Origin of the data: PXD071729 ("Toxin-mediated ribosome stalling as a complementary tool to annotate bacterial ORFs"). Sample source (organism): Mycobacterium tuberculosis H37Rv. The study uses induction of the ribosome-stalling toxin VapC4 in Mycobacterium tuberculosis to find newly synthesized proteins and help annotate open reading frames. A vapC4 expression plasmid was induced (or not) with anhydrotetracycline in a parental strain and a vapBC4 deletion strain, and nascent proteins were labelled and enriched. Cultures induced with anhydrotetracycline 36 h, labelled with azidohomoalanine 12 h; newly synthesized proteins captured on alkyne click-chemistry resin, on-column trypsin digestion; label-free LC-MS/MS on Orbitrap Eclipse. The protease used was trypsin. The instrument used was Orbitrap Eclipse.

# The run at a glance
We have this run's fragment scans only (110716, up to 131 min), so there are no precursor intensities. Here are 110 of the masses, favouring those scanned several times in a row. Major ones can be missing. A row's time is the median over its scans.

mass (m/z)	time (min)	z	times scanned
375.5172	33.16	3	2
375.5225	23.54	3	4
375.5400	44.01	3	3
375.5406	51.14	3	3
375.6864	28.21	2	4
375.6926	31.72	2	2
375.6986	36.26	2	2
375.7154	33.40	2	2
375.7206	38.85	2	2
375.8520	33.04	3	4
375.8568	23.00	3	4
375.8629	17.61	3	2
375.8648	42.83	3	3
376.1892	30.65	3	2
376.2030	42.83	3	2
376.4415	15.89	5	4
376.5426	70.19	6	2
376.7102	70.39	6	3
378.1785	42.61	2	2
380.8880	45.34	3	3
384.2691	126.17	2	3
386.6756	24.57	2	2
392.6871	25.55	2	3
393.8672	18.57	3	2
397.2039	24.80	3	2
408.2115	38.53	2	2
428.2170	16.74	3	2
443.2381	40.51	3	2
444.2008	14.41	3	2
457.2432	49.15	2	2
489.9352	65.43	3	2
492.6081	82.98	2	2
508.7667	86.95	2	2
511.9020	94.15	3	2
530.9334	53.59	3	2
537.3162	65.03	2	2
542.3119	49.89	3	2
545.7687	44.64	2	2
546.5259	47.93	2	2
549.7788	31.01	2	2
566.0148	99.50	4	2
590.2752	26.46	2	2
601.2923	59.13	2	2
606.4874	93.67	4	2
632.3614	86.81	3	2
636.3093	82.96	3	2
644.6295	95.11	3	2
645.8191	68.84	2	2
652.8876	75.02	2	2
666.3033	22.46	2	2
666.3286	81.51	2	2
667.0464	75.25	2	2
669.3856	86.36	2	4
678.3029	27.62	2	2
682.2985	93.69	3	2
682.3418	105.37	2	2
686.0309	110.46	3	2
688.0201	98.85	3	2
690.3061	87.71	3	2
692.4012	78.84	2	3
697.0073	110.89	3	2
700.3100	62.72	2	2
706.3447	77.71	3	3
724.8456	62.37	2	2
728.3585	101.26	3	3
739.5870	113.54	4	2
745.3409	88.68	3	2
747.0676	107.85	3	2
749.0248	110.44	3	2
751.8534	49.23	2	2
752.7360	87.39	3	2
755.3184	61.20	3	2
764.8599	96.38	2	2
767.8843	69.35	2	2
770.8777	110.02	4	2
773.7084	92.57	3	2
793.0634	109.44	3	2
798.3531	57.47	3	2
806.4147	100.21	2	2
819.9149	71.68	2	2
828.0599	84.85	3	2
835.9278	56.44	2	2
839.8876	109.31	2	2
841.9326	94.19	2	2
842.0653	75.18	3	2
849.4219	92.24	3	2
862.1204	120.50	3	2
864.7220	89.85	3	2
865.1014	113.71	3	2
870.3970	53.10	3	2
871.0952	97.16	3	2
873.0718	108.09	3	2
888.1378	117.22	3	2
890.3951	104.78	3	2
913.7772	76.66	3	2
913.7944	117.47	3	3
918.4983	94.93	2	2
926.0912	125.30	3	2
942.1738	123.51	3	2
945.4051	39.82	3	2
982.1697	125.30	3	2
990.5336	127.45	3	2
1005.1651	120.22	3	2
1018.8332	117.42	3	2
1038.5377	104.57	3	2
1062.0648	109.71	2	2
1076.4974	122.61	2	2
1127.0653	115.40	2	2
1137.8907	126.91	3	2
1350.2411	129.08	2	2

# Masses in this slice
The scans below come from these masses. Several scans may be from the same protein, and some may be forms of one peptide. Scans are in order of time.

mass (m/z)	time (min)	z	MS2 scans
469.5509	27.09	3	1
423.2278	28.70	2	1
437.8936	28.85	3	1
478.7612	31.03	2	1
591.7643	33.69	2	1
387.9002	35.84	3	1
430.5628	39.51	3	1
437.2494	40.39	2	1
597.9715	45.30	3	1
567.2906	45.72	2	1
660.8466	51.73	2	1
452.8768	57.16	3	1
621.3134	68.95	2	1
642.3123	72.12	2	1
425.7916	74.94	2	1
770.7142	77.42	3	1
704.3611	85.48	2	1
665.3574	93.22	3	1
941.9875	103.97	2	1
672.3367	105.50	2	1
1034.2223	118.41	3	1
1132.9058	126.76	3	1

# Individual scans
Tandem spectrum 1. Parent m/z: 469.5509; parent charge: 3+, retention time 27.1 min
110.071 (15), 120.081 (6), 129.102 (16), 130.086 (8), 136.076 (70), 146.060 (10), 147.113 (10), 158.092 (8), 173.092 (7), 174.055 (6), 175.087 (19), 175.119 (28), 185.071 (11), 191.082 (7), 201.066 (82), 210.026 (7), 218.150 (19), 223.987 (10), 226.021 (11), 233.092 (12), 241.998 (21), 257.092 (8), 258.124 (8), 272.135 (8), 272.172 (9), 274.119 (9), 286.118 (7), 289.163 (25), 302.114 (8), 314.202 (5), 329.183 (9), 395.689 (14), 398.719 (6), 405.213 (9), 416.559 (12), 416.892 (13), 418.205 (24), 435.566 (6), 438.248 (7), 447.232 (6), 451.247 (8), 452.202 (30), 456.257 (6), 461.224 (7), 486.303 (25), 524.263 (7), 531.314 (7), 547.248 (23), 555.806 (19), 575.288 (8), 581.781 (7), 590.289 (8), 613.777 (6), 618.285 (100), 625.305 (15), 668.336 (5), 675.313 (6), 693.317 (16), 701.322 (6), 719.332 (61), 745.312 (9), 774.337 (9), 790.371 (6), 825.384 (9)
Candidate peptides: {"YNEGM[+15.9949]HQAIEAK": 0.90}
From: Protein translocase subunit SecA 1 (secA1, P9WGP5)
Fragment matches: [(110.071, "imm. H"), (129.102, "y1-H2O+"), (130.086, "y1-NH3+"), (136.076, "imm. Y"), (147.113, "y1+"), (218.150, "y2+"), (329.183, "y3-H2O+"), (398.719, "y7++"), (531.314, "y5+"), (613.777, "y11-NH3++")]

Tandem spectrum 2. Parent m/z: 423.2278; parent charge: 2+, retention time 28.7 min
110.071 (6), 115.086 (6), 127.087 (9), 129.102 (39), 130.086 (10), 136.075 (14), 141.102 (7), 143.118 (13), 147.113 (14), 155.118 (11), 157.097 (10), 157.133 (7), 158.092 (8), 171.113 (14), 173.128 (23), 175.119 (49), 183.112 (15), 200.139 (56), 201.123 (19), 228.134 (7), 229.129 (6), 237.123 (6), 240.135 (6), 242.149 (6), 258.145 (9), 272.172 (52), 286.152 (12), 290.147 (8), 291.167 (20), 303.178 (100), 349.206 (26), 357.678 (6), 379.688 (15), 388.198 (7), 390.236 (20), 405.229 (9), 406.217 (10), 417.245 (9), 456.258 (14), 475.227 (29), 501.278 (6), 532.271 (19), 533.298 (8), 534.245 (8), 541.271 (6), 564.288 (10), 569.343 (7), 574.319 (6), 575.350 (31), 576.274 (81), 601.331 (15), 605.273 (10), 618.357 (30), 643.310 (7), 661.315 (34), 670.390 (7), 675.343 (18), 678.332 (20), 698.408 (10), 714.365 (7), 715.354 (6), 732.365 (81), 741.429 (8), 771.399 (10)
Candidate peptides: {"LGVTGDQR": 0.99}
From: Long-chain-fatty-acid--CoA ligase FadD13 (fadD14, O53406)
Fragment matches: [(143.118, "a2+"), (158.092, "y1-NH3+"), (171.113, "b2+"), (175.119, "y1+"), (240.135, "GVT-H2O internal"), (258.145, "GVT internal"), (286.152, "y2-NH3+"), (303.178, "y2+"), (357.678, "y7-H2O++"), (475.227, "y4+"), (576.274, "y5+"), (675.343, "y6+"), (732.365, "y7+")]

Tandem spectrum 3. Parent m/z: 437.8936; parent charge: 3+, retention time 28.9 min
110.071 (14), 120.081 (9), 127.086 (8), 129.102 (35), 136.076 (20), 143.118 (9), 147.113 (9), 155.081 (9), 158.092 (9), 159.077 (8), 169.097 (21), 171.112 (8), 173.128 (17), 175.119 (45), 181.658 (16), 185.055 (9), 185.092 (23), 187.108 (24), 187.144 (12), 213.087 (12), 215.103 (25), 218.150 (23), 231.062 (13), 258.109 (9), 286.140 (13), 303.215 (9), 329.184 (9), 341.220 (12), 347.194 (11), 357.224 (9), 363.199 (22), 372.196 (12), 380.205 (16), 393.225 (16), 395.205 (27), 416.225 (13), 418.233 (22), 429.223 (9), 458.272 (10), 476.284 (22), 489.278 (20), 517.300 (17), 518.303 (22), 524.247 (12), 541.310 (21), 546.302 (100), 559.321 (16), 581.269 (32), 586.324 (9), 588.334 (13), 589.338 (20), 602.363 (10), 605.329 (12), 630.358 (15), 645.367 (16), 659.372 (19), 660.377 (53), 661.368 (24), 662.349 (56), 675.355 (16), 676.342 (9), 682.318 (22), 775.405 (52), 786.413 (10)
Candidate peptides: {"RTVTTATGEGYR": 0.99}
From: Long-chain-fatty-acid--CoA ligase FadD13 (fadD14, O53406)
Fragment matches: [(136.076, "imm. Y"), (158.092, "y1-NH3+"), (175.119, "y1+"), (357.224, "b3+"), (395.205, "y3+"), (458.272, "b4+"), (524.247, "y4+"), (541.310, "b5-H2O+"), (559.321, "b5+"), (581.269, "y5+"), (602.363, "a6+"), (630.358, "b6+"), (682.318, "y6+")]
Apparently also in the isolation window: VDAAVAEAK [z=2] - y1+ 147.113, b2+ 215.103, y2+ 218.150, b3+ 286.140, y3+ 347.194, y4+ 418.233, y5+ 517.300, y6+ 588.334, y7+ 659.372

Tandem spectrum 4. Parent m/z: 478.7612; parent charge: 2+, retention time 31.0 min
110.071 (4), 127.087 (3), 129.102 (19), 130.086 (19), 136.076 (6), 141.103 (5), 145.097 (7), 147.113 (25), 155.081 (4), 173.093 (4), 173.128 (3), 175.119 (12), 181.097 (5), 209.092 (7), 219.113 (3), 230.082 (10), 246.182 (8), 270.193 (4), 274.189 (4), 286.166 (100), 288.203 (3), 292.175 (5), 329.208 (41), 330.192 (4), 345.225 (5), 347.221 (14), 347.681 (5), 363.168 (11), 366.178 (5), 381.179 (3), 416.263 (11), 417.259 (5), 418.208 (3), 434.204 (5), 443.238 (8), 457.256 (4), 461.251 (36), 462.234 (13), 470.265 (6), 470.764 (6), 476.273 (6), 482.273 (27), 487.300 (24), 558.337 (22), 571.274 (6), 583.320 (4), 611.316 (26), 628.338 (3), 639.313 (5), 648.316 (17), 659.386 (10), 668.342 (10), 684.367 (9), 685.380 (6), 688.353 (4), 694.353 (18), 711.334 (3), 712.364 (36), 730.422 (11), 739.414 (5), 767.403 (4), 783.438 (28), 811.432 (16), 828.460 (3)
Candidate peptides: {"EPATAAAAVR": 0.99}
From: DNA ADP-ribosyl glycohydrolase (darG, O53605)
Fragment matches: [(175.119, "y1+"), (209.092, "b2-H2O+"), (274.189, "y2+"), (330.192, "y7++"), (345.225, "y3+"), (381.179, "b4-H2O+"), (416.263, "y4+"), (487.300, "y5+"), (558.337, "y6+"), (659.386, "y7+"), (730.422, "y8+")]
Apparently also in the isolation window: RLPDETVK [z=2] - y1+ 147.113, y2+ 246.182, b2+ 270.193, y4+ 476.273, b4+ 482.273, b5+ 611.316, y6+ 688.353, b6+ 712.364, b7+ 811.432

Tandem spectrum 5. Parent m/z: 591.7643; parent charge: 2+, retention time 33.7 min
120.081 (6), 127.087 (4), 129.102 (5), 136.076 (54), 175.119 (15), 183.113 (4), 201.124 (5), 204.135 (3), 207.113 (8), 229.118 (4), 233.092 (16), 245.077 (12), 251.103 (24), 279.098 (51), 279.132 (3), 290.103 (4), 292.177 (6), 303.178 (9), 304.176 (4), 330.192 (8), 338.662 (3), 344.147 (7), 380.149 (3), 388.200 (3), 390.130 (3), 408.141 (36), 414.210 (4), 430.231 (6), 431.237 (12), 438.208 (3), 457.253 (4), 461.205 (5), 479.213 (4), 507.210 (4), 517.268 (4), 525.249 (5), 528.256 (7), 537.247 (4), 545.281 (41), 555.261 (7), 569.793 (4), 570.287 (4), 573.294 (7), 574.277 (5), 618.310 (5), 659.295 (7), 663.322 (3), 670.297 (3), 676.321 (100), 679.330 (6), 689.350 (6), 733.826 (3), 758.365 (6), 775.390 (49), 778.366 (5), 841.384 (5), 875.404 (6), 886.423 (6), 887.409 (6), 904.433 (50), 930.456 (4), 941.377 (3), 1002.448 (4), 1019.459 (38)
Candidate peptides: {"YDEVMNQQR": 0.99}
From: Protein translocase subunit SecA 1 (secA1, P9WGP5)
Fragment matches: [(136.076, "imm. Y"), (175.119, "y1+"), (201.124, "EV-CO internal"), (229.118, "EV internal"), (245.077, "DE internal"), (251.103, "a2+"), (279.098, "b2+"), (303.178, "y2+"), (338.662, "y5++"), (344.147, "DEV internal"), (380.149, "a3+"), (388.200, "y6++"), (390.130, "b3-H2O+"), (408.141, "b3+"), (414.210, "y3-NH3+"), (431.237, "y3+"), (479.213, "a4+"), (507.210, "b4+"), (528.256, "y4-NH3+"), (545.281, "y4+"), (659.295, "y5-NH3+"), (676.321, "y5+"), (758.365, "y6-NH3+"), (775.390, "y6+"), (886.423, "y7-H2O+"), (887.409, "y7-NH3+"), (904.433, "y7+"), (1019.459, "y8+")]

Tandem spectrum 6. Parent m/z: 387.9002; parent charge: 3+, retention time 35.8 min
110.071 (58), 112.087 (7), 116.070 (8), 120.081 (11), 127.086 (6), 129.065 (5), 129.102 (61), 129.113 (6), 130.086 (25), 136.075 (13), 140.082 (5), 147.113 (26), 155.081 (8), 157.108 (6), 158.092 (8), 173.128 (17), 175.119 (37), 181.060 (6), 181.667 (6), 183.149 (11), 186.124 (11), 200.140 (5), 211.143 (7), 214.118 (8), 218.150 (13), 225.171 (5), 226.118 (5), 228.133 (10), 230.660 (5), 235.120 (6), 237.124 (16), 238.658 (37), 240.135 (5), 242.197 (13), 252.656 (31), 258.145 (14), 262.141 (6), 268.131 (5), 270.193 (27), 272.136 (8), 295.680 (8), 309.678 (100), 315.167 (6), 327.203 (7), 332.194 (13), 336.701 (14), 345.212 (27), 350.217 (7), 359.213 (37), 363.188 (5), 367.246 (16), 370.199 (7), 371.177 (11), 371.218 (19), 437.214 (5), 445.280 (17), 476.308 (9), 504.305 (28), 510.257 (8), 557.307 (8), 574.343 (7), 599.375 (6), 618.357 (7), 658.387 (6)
Candidate peptides: {"RIPHNVLNAK": 0.99}
From: Protein translocase subunit SecA 1 (secA1, P9WGP5)
Fragment matches: [(110.071, "imm. H"), (112.087, "imm. R-NH3"), (127.086, "b2-NH3++"), (129.102, "y1-H2O+"), (129.113, "a1+"), (130.086, "y1-NH3+"), (147.113, "y1+"), (175.119, "b3-H2O++"), (183.149, "IP-CO internal"), (186.124, "NV-CO internal"), (200.140, "y2-H2O+"), (211.143, "IP internal"), (214.118, "NV internal"), (218.150, "y2+"), (228.133, "LN internal"), (235.120, "PH internal"), (242.197, "a2+"), (252.656, "b4++"), (270.193, "b2+"), (309.678, "b5++"), (315.167, "y3-NH3+"), (327.203, "NVL internal"), (332.194, "y3+"), (350.217, "b3-NH3+"), (359.213, "b6++"), (367.246, "b3+"), (445.280, "y4+"), (476.308, "a4+"), (504.305, "b4+"), (658.387, "y6+")]

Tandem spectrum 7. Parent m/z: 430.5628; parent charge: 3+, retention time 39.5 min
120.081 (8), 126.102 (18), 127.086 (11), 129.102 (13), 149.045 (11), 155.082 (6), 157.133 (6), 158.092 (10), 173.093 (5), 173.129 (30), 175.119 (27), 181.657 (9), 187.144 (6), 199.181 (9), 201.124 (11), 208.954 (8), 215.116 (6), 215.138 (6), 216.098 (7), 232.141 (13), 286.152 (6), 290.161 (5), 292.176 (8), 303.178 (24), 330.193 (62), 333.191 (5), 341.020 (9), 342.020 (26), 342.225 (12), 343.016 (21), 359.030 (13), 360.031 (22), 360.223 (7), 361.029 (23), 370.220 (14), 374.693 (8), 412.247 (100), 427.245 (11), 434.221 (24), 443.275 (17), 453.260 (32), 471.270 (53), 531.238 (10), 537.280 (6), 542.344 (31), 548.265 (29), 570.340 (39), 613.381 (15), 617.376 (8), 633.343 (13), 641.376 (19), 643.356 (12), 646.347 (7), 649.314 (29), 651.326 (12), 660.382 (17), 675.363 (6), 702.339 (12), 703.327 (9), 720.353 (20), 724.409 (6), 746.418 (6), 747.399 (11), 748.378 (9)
Candidate peptides: {"RGGVTVATNMAGR": 0.99}
From: Protein translocase subunit SecA 1 (secA1, P9WGP5)
Fragment matches: [(158.092, "y1-NH3+"), (175.119, "y1+"), (215.116, "y2-NH3+"), (232.141, "y2+"), (286.152, "y3-NH3+"), (303.178, "y3+"), (342.225, "a4+"), (370.220, "b4+"), (434.221, "y4+"), (443.275, "a5+"), (453.260, "b5-H2O+"), (471.270, "b5+"), (531.238, "y5-NH3+"), (542.344, "a6+"), (548.265, "y5+"), (570.340, "b6+"), (613.381, "a7+"), (641.376, "b7+"), (649.314, "y6+"), (702.339, "y7-H2O+"), (703.327, "y7-NH3+"), (720.353, "y7+"), (724.409, "b8-H2O+")]

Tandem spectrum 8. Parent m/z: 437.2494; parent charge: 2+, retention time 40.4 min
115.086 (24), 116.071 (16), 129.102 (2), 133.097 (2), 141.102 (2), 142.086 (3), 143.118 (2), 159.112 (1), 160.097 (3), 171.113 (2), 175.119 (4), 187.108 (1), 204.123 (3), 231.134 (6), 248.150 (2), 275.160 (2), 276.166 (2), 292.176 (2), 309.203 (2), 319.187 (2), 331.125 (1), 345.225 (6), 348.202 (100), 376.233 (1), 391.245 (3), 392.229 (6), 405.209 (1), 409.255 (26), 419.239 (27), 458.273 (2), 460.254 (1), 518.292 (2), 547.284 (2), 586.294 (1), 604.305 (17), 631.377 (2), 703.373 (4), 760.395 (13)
Candidate peptides: {"LGVTGDRR": 0.55, "none of these": 0.45}
From: a variant or close relative of Long-chain-fatty-acid--CoA ligase FadD13 (fadD14, O53406), if the peptide is right
Fragment matches: [(143.118, "a2+"), (171.113, "b2+"), (175.119, "y1+"), (586.294, "y5-H2O+"), (604.305, "y5+"), (703.373, "y6+"), (760.395, "y7+")]

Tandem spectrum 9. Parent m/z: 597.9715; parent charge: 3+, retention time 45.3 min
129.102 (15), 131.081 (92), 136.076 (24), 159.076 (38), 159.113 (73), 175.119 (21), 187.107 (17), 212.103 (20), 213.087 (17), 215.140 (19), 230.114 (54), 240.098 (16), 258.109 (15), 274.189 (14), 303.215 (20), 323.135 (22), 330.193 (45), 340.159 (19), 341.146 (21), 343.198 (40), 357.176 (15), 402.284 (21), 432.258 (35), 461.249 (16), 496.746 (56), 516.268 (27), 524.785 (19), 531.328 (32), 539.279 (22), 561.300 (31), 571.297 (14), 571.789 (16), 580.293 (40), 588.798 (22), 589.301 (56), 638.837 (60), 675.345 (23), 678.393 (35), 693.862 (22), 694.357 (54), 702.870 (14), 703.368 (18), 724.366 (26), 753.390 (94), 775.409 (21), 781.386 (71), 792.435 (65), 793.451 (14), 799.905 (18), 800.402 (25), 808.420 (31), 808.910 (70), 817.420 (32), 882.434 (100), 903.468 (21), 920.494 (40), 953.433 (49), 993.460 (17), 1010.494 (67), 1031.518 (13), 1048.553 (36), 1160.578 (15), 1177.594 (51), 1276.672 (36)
Candidate peptides: {"SAQTQVEQQNFEVRK": 0.99}
From: Protein translocase subunit SecA 1 (secA1, P9WGP5)
Fragment matches: [(129.102, "y1-H2O+"), (131.081, "a2+"), (159.076, "b2+"), (212.103, "QT-H2O internal"), (230.114, "QT internal"), (240.098, "EQ-H2O internal"), (258.109, "EQ internal"), (303.215, "y2+"), (357.176, "QVE internal"), (402.284, "y3+"), (516.268, "y8-NH3++"), (524.785, "y8++"), (531.328, "y4+"), (580.293, "y9-H2O++"), (589.301, "y9++"), (638.837, "y10++"), (678.393, "y5+"), (693.862, "y11-H2O++"), (694.357, "y11-NH3++"), (702.870, "y11++"), (703.368, "y11++ isotope"), (753.390, "y12++"), (775.409, "y6-NH3+"), (792.435, "y6+"), (808.420, "y13-H2O++"), (808.910, "y13-NH3++"), (817.420, "y13++"), (903.468, "y7-NH3+"), (920.494, "y7+"), (1031.518, "y8-NH3+"), (1048.553, "y8+"), (1160.578, "y9-NH3+"), (1177.594, "y9+"), (1276.672, "y10+")]
Apparently also in the isolation window: SVQTGYEGLSR [z=2] - y1+ 175.119, b2+ 187.107, y4+ 432.258, y5+ 561.300, y6+ 724.366, y7+ 781.386, y8+ 882.434, y9+ 1010.494

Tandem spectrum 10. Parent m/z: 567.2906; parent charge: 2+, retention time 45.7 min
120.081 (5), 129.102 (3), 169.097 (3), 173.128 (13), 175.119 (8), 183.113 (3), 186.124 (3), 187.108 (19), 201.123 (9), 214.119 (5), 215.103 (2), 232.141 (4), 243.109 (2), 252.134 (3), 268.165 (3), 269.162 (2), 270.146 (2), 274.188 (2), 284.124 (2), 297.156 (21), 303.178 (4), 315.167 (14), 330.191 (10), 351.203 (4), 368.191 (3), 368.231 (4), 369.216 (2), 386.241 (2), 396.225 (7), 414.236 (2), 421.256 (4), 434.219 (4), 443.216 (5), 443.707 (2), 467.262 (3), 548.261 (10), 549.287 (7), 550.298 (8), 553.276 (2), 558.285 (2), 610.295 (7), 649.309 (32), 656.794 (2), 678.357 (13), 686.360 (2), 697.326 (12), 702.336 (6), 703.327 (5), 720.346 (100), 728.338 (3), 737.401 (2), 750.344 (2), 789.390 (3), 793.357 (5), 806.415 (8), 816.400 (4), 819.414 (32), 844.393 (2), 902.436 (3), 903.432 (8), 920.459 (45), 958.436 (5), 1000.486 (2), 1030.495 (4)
Against scan 7, this peptide measures about 156.10 Da lighter. Shared peaks include that scan's y1+, y2+, y3+, y4+, y5+, y6+ and y7+. Moved by the same mass: that scan's b4+ to 214.119 (b3+ here), b5+ to 315.167 (b4+ here), b6+ to 414.236 (b5+ here).
Candidate peptides: {"GGVTVATNMAGR": 0.99}
From: Protein translocase subunit SecA 1 (secA1, P9WGP5)
Fragment matches: [(173.128, "VT-CO internal"), (175.119, "y1+"), (183.113, "VT-H2O internal"), (186.124, "a3+"), (201.123, "VT internal"), (214.119, "b3+"), (232.141, "y2+"), (297.156, "b4-H2O+"), (303.178, "y3+"), (315.167, "b4+"), (386.241, "a5+"), (396.225, "b5-H2O+"), (414.236, "b5+"), (434.219, "y4+"), (467.262, "b6-H2O+"), (548.261, "y5+"), (558.285, "precursor-H2O++"), (649.309, "y6+"), (702.336, "y7-H2O+"), (720.346, "y7+"), (819.414, "y8+"), (902.436, "b10+"), (903.432, "y9-NH3+"), (920.459, "y9+")]

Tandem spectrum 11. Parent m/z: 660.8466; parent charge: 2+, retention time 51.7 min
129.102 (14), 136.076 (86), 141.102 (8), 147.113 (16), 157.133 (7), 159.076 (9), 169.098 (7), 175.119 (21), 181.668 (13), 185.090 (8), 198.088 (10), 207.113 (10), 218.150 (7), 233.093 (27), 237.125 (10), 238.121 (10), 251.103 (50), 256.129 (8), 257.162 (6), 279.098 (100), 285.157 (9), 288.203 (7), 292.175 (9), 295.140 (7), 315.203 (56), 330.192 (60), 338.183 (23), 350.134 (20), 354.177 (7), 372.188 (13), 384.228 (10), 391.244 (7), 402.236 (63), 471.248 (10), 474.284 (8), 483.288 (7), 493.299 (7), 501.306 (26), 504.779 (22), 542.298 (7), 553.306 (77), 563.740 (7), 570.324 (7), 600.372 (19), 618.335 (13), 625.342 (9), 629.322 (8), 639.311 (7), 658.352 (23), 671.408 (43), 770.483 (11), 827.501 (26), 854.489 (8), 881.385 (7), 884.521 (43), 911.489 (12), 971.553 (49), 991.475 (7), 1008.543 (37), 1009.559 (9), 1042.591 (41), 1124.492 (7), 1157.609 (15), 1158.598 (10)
Candidate peptides: {"YDASGGVAVVSPAK": 0.99}
From: Probable succinyl-CoA:3-ketoacid coenzyme A transferase subunit A (scoA, P9WPW5)
Fragment matches: [(129.102, "y1-H2O+"), (136.076, "imm. Y"), (141.102, "PA-CO internal"), (147.113, "y1+"), (159.076, "AS internal"), (169.098, "PA internal"), (185.090, "SP internal"), (218.150, "y2+"), (238.121, "SPA-H2O internal"), (251.103, "a2+"), (256.129, "SPA internal"), (279.098, "b2+"), (285.157, "GGVA internal"), (315.203, "y3+"), (350.134, "b3+"), (384.228, "y4-H2O+"), (402.236, "y4+"), (501.306, "y5+"), (600.372, "y6+"), (671.408, "y7+"), (770.483, "y8+"), (827.501, "y9+"), (884.521, "y10+"), (971.553, "y11+"), (1042.591, "y12+"), (1157.609, "y13+")]

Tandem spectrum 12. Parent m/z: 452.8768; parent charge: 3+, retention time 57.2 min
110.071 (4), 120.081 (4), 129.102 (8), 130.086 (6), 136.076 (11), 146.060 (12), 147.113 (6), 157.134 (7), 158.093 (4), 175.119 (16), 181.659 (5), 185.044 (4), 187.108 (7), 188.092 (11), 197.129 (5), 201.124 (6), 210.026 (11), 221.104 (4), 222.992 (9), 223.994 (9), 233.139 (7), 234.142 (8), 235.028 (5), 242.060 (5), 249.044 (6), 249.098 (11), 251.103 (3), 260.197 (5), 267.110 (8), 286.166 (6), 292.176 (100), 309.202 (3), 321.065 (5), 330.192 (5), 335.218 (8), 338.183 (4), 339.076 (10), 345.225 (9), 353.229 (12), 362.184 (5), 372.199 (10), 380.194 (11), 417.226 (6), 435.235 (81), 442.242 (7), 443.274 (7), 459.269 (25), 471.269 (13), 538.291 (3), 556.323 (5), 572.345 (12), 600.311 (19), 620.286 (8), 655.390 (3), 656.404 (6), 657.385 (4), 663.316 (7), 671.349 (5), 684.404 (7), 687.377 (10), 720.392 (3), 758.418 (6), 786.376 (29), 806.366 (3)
Candidate peptides: {"EHLYEM[+15.9949]DYLK": 0.90}
From: Protein translocase subunit SecA 1 (secA1, P9WGP5)
Fragment matches: [(110.071, "imm. H"), (129.102, "y1-H2O+"), (130.086, "y1-NH3+"), (136.076, "imm. Y"), (147.113, "y1+"), (249.098, "b2-H2O+"), (260.197, "y2+"), (267.110, "b2+"), (362.184, "b3-H2O+"), (380.194, "b3+"), (538.291, "y4+")]

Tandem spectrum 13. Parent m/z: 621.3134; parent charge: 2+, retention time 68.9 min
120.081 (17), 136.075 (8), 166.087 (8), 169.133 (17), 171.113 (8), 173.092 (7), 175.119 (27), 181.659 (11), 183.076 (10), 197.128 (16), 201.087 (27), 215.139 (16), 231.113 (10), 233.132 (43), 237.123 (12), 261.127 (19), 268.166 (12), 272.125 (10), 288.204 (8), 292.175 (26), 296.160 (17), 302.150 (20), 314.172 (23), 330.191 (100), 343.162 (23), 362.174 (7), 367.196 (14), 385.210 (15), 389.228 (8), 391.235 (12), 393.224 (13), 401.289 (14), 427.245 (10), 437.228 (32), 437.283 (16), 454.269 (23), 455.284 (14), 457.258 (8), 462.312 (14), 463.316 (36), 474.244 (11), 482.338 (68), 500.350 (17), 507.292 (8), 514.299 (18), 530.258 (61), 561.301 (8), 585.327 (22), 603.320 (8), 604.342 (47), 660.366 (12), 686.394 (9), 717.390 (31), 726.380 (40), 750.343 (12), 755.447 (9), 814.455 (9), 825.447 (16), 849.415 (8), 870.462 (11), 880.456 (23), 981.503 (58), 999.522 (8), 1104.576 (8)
Candidate peptides: {"M[+15.9949]ITYGSGDLLR": 0.99}
From: DNA ADP-ribosyl glycohydrolase (darG, O53605)
Fragment matches: [(136.075, "imm. Y"), (175.119, "y1+"), (197.128, "b2-CH4SO+"), (233.132, "a2+"), (261.127, "b2+"), (288.204, "y2+"), (362.174, "b3+"), (401.289, "y3+"), (660.366, "y6+"), (717.390, "y7+"), (880.456, "y8+"), (981.503, "y9+")]

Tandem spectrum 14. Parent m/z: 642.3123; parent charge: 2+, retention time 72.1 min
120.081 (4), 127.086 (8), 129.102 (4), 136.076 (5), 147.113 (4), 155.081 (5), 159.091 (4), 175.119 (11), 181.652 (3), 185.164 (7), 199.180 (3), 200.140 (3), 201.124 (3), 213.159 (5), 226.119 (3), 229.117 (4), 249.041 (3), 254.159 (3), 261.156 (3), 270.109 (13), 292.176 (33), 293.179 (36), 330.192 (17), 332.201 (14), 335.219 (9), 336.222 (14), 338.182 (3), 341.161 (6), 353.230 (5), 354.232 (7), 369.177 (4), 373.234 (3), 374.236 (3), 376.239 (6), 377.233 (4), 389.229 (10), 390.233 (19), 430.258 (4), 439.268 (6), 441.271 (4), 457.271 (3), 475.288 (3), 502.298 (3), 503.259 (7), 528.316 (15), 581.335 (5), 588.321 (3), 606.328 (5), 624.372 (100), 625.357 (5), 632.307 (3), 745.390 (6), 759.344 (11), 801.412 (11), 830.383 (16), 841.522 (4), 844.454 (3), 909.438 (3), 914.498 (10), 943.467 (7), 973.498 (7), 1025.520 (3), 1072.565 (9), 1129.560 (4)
Candidate peptides: {"GPWIAGSYYGGR": 0.90}
From: Long-chain-fatty-acid--CoA ligase FadD13 (fadD14, O53406)
Fragment matches: [(127.086, "a2+"), (136.076, "imm. Y"), (155.081, "b2+"), (159.091, "imm. W"), (175.119, "y1+"), (341.161, "b3+"), (759.344, "y7+"), (830.383, "y8+"), (943.467, "y9+")]

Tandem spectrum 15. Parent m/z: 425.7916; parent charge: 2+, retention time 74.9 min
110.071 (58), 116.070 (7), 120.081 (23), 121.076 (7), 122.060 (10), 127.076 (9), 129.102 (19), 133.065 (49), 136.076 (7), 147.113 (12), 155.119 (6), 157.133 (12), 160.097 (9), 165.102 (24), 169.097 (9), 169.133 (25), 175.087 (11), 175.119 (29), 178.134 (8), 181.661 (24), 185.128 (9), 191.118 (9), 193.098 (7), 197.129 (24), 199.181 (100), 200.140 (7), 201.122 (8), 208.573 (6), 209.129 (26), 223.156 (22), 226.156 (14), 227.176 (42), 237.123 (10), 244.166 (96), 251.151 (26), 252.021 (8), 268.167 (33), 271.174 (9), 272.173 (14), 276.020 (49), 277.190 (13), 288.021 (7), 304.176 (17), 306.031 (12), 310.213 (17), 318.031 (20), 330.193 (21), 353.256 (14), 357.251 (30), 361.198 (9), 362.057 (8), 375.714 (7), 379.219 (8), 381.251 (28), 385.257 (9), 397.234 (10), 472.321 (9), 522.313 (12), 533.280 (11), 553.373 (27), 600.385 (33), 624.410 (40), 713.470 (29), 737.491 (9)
Candidate peptides: {"LLAPVLPK": 0.99}
From: Long-chain-fatty-acid--CoA ligase FadD13 (fadD14, O53406)
Fragment matches: [(129.102, "y1-H2O+"), (147.113, "y1+"), (199.181, "a2+"), (226.156, "y2-H2O+"), (227.176, "b2+"), (244.166, "y2+"), (268.167, "APV internal"), (277.190, "y5++"), (310.213, "PVL internal"), (357.251, "y3+"), (381.251, "LAPV internal"), (553.373, "y5+"), (624.410, "y6+"), (737.491, "y7+")]

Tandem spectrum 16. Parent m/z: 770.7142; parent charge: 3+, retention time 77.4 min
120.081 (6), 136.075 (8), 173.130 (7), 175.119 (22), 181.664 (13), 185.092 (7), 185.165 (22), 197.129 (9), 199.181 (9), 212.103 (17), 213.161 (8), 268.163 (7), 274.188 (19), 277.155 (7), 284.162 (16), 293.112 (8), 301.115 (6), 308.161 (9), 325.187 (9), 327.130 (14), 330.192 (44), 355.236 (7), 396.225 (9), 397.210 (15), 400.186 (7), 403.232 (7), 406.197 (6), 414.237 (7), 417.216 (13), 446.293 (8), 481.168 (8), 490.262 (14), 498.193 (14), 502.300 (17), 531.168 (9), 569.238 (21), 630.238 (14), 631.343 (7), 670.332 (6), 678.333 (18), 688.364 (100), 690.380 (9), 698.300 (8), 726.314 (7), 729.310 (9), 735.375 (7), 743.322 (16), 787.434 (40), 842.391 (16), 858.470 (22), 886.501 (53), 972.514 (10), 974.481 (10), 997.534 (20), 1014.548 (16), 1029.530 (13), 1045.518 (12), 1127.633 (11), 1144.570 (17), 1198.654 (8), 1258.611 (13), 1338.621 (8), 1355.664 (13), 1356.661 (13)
Candidate peptides: {"IVDDDGQVLPNDGNAVGEVEVR": 0.99}
From: Long-chain-fatty-acid--CoA ligase FadD13 (fadD14, O53406)
Fragment matches: [(175.119, "y1+"), (185.165, "a2+"), (212.103, "PN internal"), (213.161, "b2+"), (274.188, "y2+"), (301.115, "DGQ internal"), (325.187, "LPN internal"), (327.130, "PND internal"), (400.186, "DGQV internal"), (403.232, "y3+"), (498.193, "PNDGN internal"), (502.300, "y4+"), (631.343, "y5+"), (678.333, "y13++"), (688.364, "y6+"), (743.322, "b7+"), (787.434, "y7+"), (842.391, "b8+"), (858.470, "y8+"), (972.514, "y9+"), (1029.530, "y10+"), (1144.570, "y11+"), (1258.611, "y12+"), (1338.621, "b13+"), (1355.664, "y13+"), (1356.661, "y13+ isotope")]

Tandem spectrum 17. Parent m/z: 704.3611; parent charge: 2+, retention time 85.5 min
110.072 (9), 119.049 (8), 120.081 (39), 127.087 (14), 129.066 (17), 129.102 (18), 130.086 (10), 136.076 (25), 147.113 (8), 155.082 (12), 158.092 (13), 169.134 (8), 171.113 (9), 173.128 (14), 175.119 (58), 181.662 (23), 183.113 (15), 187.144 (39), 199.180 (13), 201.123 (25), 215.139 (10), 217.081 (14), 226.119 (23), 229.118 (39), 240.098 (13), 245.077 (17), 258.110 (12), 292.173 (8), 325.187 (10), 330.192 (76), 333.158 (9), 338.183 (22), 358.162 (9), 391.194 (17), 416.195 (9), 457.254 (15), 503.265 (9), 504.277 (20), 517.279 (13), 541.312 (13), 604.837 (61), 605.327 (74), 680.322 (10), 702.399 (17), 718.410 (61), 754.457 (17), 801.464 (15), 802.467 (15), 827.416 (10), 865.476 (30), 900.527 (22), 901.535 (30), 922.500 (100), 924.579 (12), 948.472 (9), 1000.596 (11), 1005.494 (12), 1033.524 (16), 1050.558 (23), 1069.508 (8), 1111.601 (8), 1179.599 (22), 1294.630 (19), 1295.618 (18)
Candidate peptides: {"IDEQGFITLTDR": 0.99}
From: Long-chain-fatty-acid--CoA ligase FadD13 (fadD14, O53406)
Fragment matches: [(120.081, "imm. F"), (158.092, "y1-NH3+"), (175.119, "y1+"), (187.144, "IT-CO internal"), (201.123, "a2+"), (215.139, "IT internal"), (217.081, "TD internal"), (229.118, "b2+"), (240.098, "EQ-H2O internal"), (245.077, "DE internal"), (258.110, "EQ internal"), (333.158, "QGF internal"), (358.162, "b3+"), (391.194, "y3+"), (504.277, "y4+"), (605.327, "y5+"), (718.410, "y6+"), (865.476, "y7+"), (922.500, "y8+"), (1033.524, "y9-NH3+"), (1050.558, "y9+"), (1179.599, "y10+"), (1294.630, "y11+")]

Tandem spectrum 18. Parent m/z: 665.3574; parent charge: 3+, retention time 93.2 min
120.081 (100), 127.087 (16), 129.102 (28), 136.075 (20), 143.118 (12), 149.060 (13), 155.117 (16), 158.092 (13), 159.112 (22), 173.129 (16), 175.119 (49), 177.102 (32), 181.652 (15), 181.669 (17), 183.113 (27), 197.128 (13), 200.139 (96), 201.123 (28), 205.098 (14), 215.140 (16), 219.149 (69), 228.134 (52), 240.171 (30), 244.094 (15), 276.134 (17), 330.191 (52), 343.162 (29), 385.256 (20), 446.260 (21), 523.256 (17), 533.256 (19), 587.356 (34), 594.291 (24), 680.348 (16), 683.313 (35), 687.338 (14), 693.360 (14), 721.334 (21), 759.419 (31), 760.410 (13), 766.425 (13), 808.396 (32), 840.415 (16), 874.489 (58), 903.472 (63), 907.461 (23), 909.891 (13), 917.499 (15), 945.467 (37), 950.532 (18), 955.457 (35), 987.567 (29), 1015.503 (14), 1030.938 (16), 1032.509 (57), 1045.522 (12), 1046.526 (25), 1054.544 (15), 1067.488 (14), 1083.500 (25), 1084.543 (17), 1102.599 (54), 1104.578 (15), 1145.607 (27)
Candidate peptides: {"LDTVHTVIAVGEGDTTPLR": 0.90}
From: Long-chain-fatty-acid--CoA ligase FadD13 (fadD14, O53406)
Fragment matches: [(158.092, "y1-NH3+"), (175.119, "y1+"), (201.123, "a2+"), (385.256, "y3+"), (587.356, "y5+"), (945.467, "y9+"), (950.532, "b9+")]

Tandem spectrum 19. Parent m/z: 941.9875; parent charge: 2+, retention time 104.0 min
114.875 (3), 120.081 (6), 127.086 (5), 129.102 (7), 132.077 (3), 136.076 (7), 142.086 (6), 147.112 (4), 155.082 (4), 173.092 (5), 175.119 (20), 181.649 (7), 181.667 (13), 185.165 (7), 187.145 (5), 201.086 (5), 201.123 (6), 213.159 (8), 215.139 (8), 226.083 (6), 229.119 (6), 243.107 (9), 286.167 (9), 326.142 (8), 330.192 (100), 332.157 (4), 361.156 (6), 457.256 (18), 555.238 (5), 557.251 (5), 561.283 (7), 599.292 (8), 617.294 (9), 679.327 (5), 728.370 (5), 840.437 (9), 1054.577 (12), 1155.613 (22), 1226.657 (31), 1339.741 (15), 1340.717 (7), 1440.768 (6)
Candidate peptides: {"AENQTLATITLQNYFR": 0.99}
From: Protein translocase subunit SecA 1 (secA1, P9WGP5)
Fragment matches: [(120.081, "imm. F"), (136.076, "imm. Y"), (173.092, "a2+"), (175.119, "y1+"), (201.086, "b2+"), (599.292, "y4+"), (728.370, "b7+"), (840.437, "y6+"), (1054.577, "y8+"), (1155.613, "y9+"), (1226.657, "y10+"), (1339.741, "y11+"), (1440.768, "y12+")]

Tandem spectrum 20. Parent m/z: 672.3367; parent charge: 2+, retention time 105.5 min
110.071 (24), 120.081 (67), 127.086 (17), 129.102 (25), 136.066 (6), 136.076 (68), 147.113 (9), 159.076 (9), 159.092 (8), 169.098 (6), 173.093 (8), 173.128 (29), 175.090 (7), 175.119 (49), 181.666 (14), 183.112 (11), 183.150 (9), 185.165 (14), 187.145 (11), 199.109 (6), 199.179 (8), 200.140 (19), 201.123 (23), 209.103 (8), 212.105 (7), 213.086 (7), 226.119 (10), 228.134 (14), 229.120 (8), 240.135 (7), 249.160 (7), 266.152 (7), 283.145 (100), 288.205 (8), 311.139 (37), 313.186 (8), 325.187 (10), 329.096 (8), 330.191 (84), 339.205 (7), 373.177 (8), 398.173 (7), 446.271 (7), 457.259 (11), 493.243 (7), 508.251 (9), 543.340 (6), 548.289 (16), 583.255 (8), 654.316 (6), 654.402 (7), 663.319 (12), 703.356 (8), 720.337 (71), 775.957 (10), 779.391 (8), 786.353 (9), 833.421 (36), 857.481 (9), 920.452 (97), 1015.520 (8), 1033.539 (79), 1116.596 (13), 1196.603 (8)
Candidate peptides: {"FYLSLGDELMR": 0.99}
From: Protein translocase subunit SecA 1 (secA1, P9WGP5)
Fragment matches: [(120.081, "imm. F"), (136.076, "imm. Y"), (173.128, "LS-CO internal"), (175.119, "y1+"), (183.112, "LS-H2O internal"), (201.123, "LS internal"), (283.145, "a2+"), (311.139, "b2+"), (493.243, "b4-H2O+"), (548.289, "y4+"), (663.319, "y5+"), (720.337, "y6+"), (833.421, "y7+"), (920.452, "y8+"), (1015.520, "y9-H2O+"), (1033.539, "y9+"), (1196.603, "y10+")]

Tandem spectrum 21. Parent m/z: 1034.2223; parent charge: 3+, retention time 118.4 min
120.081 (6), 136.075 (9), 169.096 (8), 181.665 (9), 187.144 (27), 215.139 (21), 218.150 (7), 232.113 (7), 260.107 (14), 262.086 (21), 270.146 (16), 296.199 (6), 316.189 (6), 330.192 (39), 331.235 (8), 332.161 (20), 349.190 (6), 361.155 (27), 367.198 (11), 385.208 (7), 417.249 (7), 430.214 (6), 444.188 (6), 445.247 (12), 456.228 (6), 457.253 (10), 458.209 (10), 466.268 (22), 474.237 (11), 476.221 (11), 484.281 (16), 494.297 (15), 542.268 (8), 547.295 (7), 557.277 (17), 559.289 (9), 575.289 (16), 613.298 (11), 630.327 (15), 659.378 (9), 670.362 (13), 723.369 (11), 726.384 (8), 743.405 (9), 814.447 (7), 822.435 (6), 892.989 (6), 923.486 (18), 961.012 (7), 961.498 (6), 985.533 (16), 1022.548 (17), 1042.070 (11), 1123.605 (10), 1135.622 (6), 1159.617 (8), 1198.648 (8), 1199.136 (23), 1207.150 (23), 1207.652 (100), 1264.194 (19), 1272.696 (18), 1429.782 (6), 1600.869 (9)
Candidate peptides: {"TLTC[+57.0215]VLPAYLNALAGNGVHIVTVNDYLAK": 0.99}
From: Protein translocase subunit SecA 1 (secA1, P9WGP5)
Fragment matches: [(136.075, "imm. Y"), (187.144, "a2+"), (215.139, "b2+"), (218.150, "y2+"), (316.189, "b3+"), (331.235, "y3+"), (332.161, "PAY internal"), (361.155, "TC[+57.0215]V internal"), (445.247, "LPAY internal"), (458.209, "b4-H2O+"), (474.237, "LTC[+57.0215]V internal"), (476.221, "b4+"), (494.297, "y4+"), (547.295, "a5+"), (557.277, "b5-H2O+"), (559.289, "PAYLN internal"), (575.289, "b5+"), (630.327, "PAYLNA internal"), (670.362, "b6-H2O+"), (723.369, "y6+"), (822.435, "y7+"), (923.486, "y8+"), (1022.548, "y9+"), (1135.622, "y10+"), (1198.648, "y23-NH3++"), (1207.150, "y23++"), (1272.696, "y11+")]

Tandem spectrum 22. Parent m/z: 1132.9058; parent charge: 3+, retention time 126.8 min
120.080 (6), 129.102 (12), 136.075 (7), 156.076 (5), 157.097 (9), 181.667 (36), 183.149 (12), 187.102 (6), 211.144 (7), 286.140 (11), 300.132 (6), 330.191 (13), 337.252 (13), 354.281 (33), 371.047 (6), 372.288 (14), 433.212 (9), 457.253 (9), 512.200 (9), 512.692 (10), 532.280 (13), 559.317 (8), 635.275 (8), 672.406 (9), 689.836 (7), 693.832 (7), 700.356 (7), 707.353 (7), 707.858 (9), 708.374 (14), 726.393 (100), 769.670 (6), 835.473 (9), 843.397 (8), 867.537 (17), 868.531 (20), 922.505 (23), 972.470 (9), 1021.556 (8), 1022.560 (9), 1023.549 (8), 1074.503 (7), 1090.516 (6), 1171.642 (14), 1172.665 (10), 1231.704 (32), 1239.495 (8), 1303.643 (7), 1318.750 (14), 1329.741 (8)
Candidate peptides: {"GVEFVEDQLGIDNLYEAANSPLVSYLNNALK with an M+1 precursor": 0.85, "none of these": 0.15}
From: Protein translocase subunit SecA 1 (secA1, P9WGP5)
Fragment matches: [(120.080, "imm. F"), (129.102, "a2+"), (136.075, "imm. Y"), (157.097, "b2+"), (286.140, "b3+"), (300.132, "NNA internal"), (433.212, "b4+"), (532.280, "b5+"), (559.317, "y5+"), (672.406, "y6+"), (708.374, "y13-NH3++"), (835.473, "y7+"), (922.505, "y8+"), (1021.556, "y9+"), (1022.560, "y9+ isotope"), (1074.503, "b10+"), (1231.704, "y11+"), (1318.750, "y12+")]

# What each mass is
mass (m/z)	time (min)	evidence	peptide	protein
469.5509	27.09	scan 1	YNEGM[+15.9949]HQAIEAK	secA1
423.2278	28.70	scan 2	LGVTGDQR	fadD14
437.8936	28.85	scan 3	RTVTTATGEGYR	fadD14
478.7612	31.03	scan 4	EPATAAAAVR	darG
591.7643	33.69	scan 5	YDEVMNQQR	secA1
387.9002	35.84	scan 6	RIPHNVLNAK	secA1
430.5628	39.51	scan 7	RGGVTVATNMAGR	secA1
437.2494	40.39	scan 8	LGVTGDRR (uncertain)	a variant or close relative of fadD14, if the peptide is right
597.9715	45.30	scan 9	SAQTQVEQQNFEVRK	secA1
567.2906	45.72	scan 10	GGVTVATNMAGR	secA1
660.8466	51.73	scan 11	YDASGGVAVVSPAK	scoA
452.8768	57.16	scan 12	EHLYEM[+15.9949]DYLK	secA1
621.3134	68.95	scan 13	M[+15.9949]ITYGSGDLLR	darG
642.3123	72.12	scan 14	GPWIAGSYYGGR	fadD14
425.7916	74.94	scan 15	LLAPVLPK	fadD14
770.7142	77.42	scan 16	IVDDDGQVLPNDGNAVGEVEVR	fadD14
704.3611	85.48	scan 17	IDEQGFITLTDR	fadD14
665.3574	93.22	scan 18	LDTVHTVIAVGEGDTTPLR	fadD14
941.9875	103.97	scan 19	AENQTLATITLQNYFR	secA1
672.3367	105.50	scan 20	FYLSLGDELMR	secA1
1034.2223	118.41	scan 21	TLTC[+57.0215]VLPAYLNALAGNGVHIVTVNDYLAK	secA1
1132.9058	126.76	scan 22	GVEFVEDQLGIDNLYEAANSPLVSYLNNALK with an M+1 precursor	secA1

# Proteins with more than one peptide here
- Scans 1, 5, 6, 7, 9, 10, 12, 19, 20, 21 and 22: 11 peptides of Protein translocase subunit SecA 1 (secA1, P9WGP5). These scans cover residues 108-136, 266-296, 330-341, 348-363, 454-463, 478-490, 582-592, 625-639, 644-652 and 781-790 of its 949 residues.
- Scans 2, 3, 14, 15, 16, 17 and 18: 7 peptides of Long-chain-fatty-acid--CoA ligase FadD13 (fadD14, O53406). These scans cover residues 26-37, 58-65, 123-149, 368-401 and 419-430 of its 543 residues. Scan 8 may belong here too.
- Scans 4 and 13: 2 peptides of DNA ADP-ribosyl glycohydrolase (darG, O53605). These scans cover residues 1-11 and 317-326 of its 352 residues.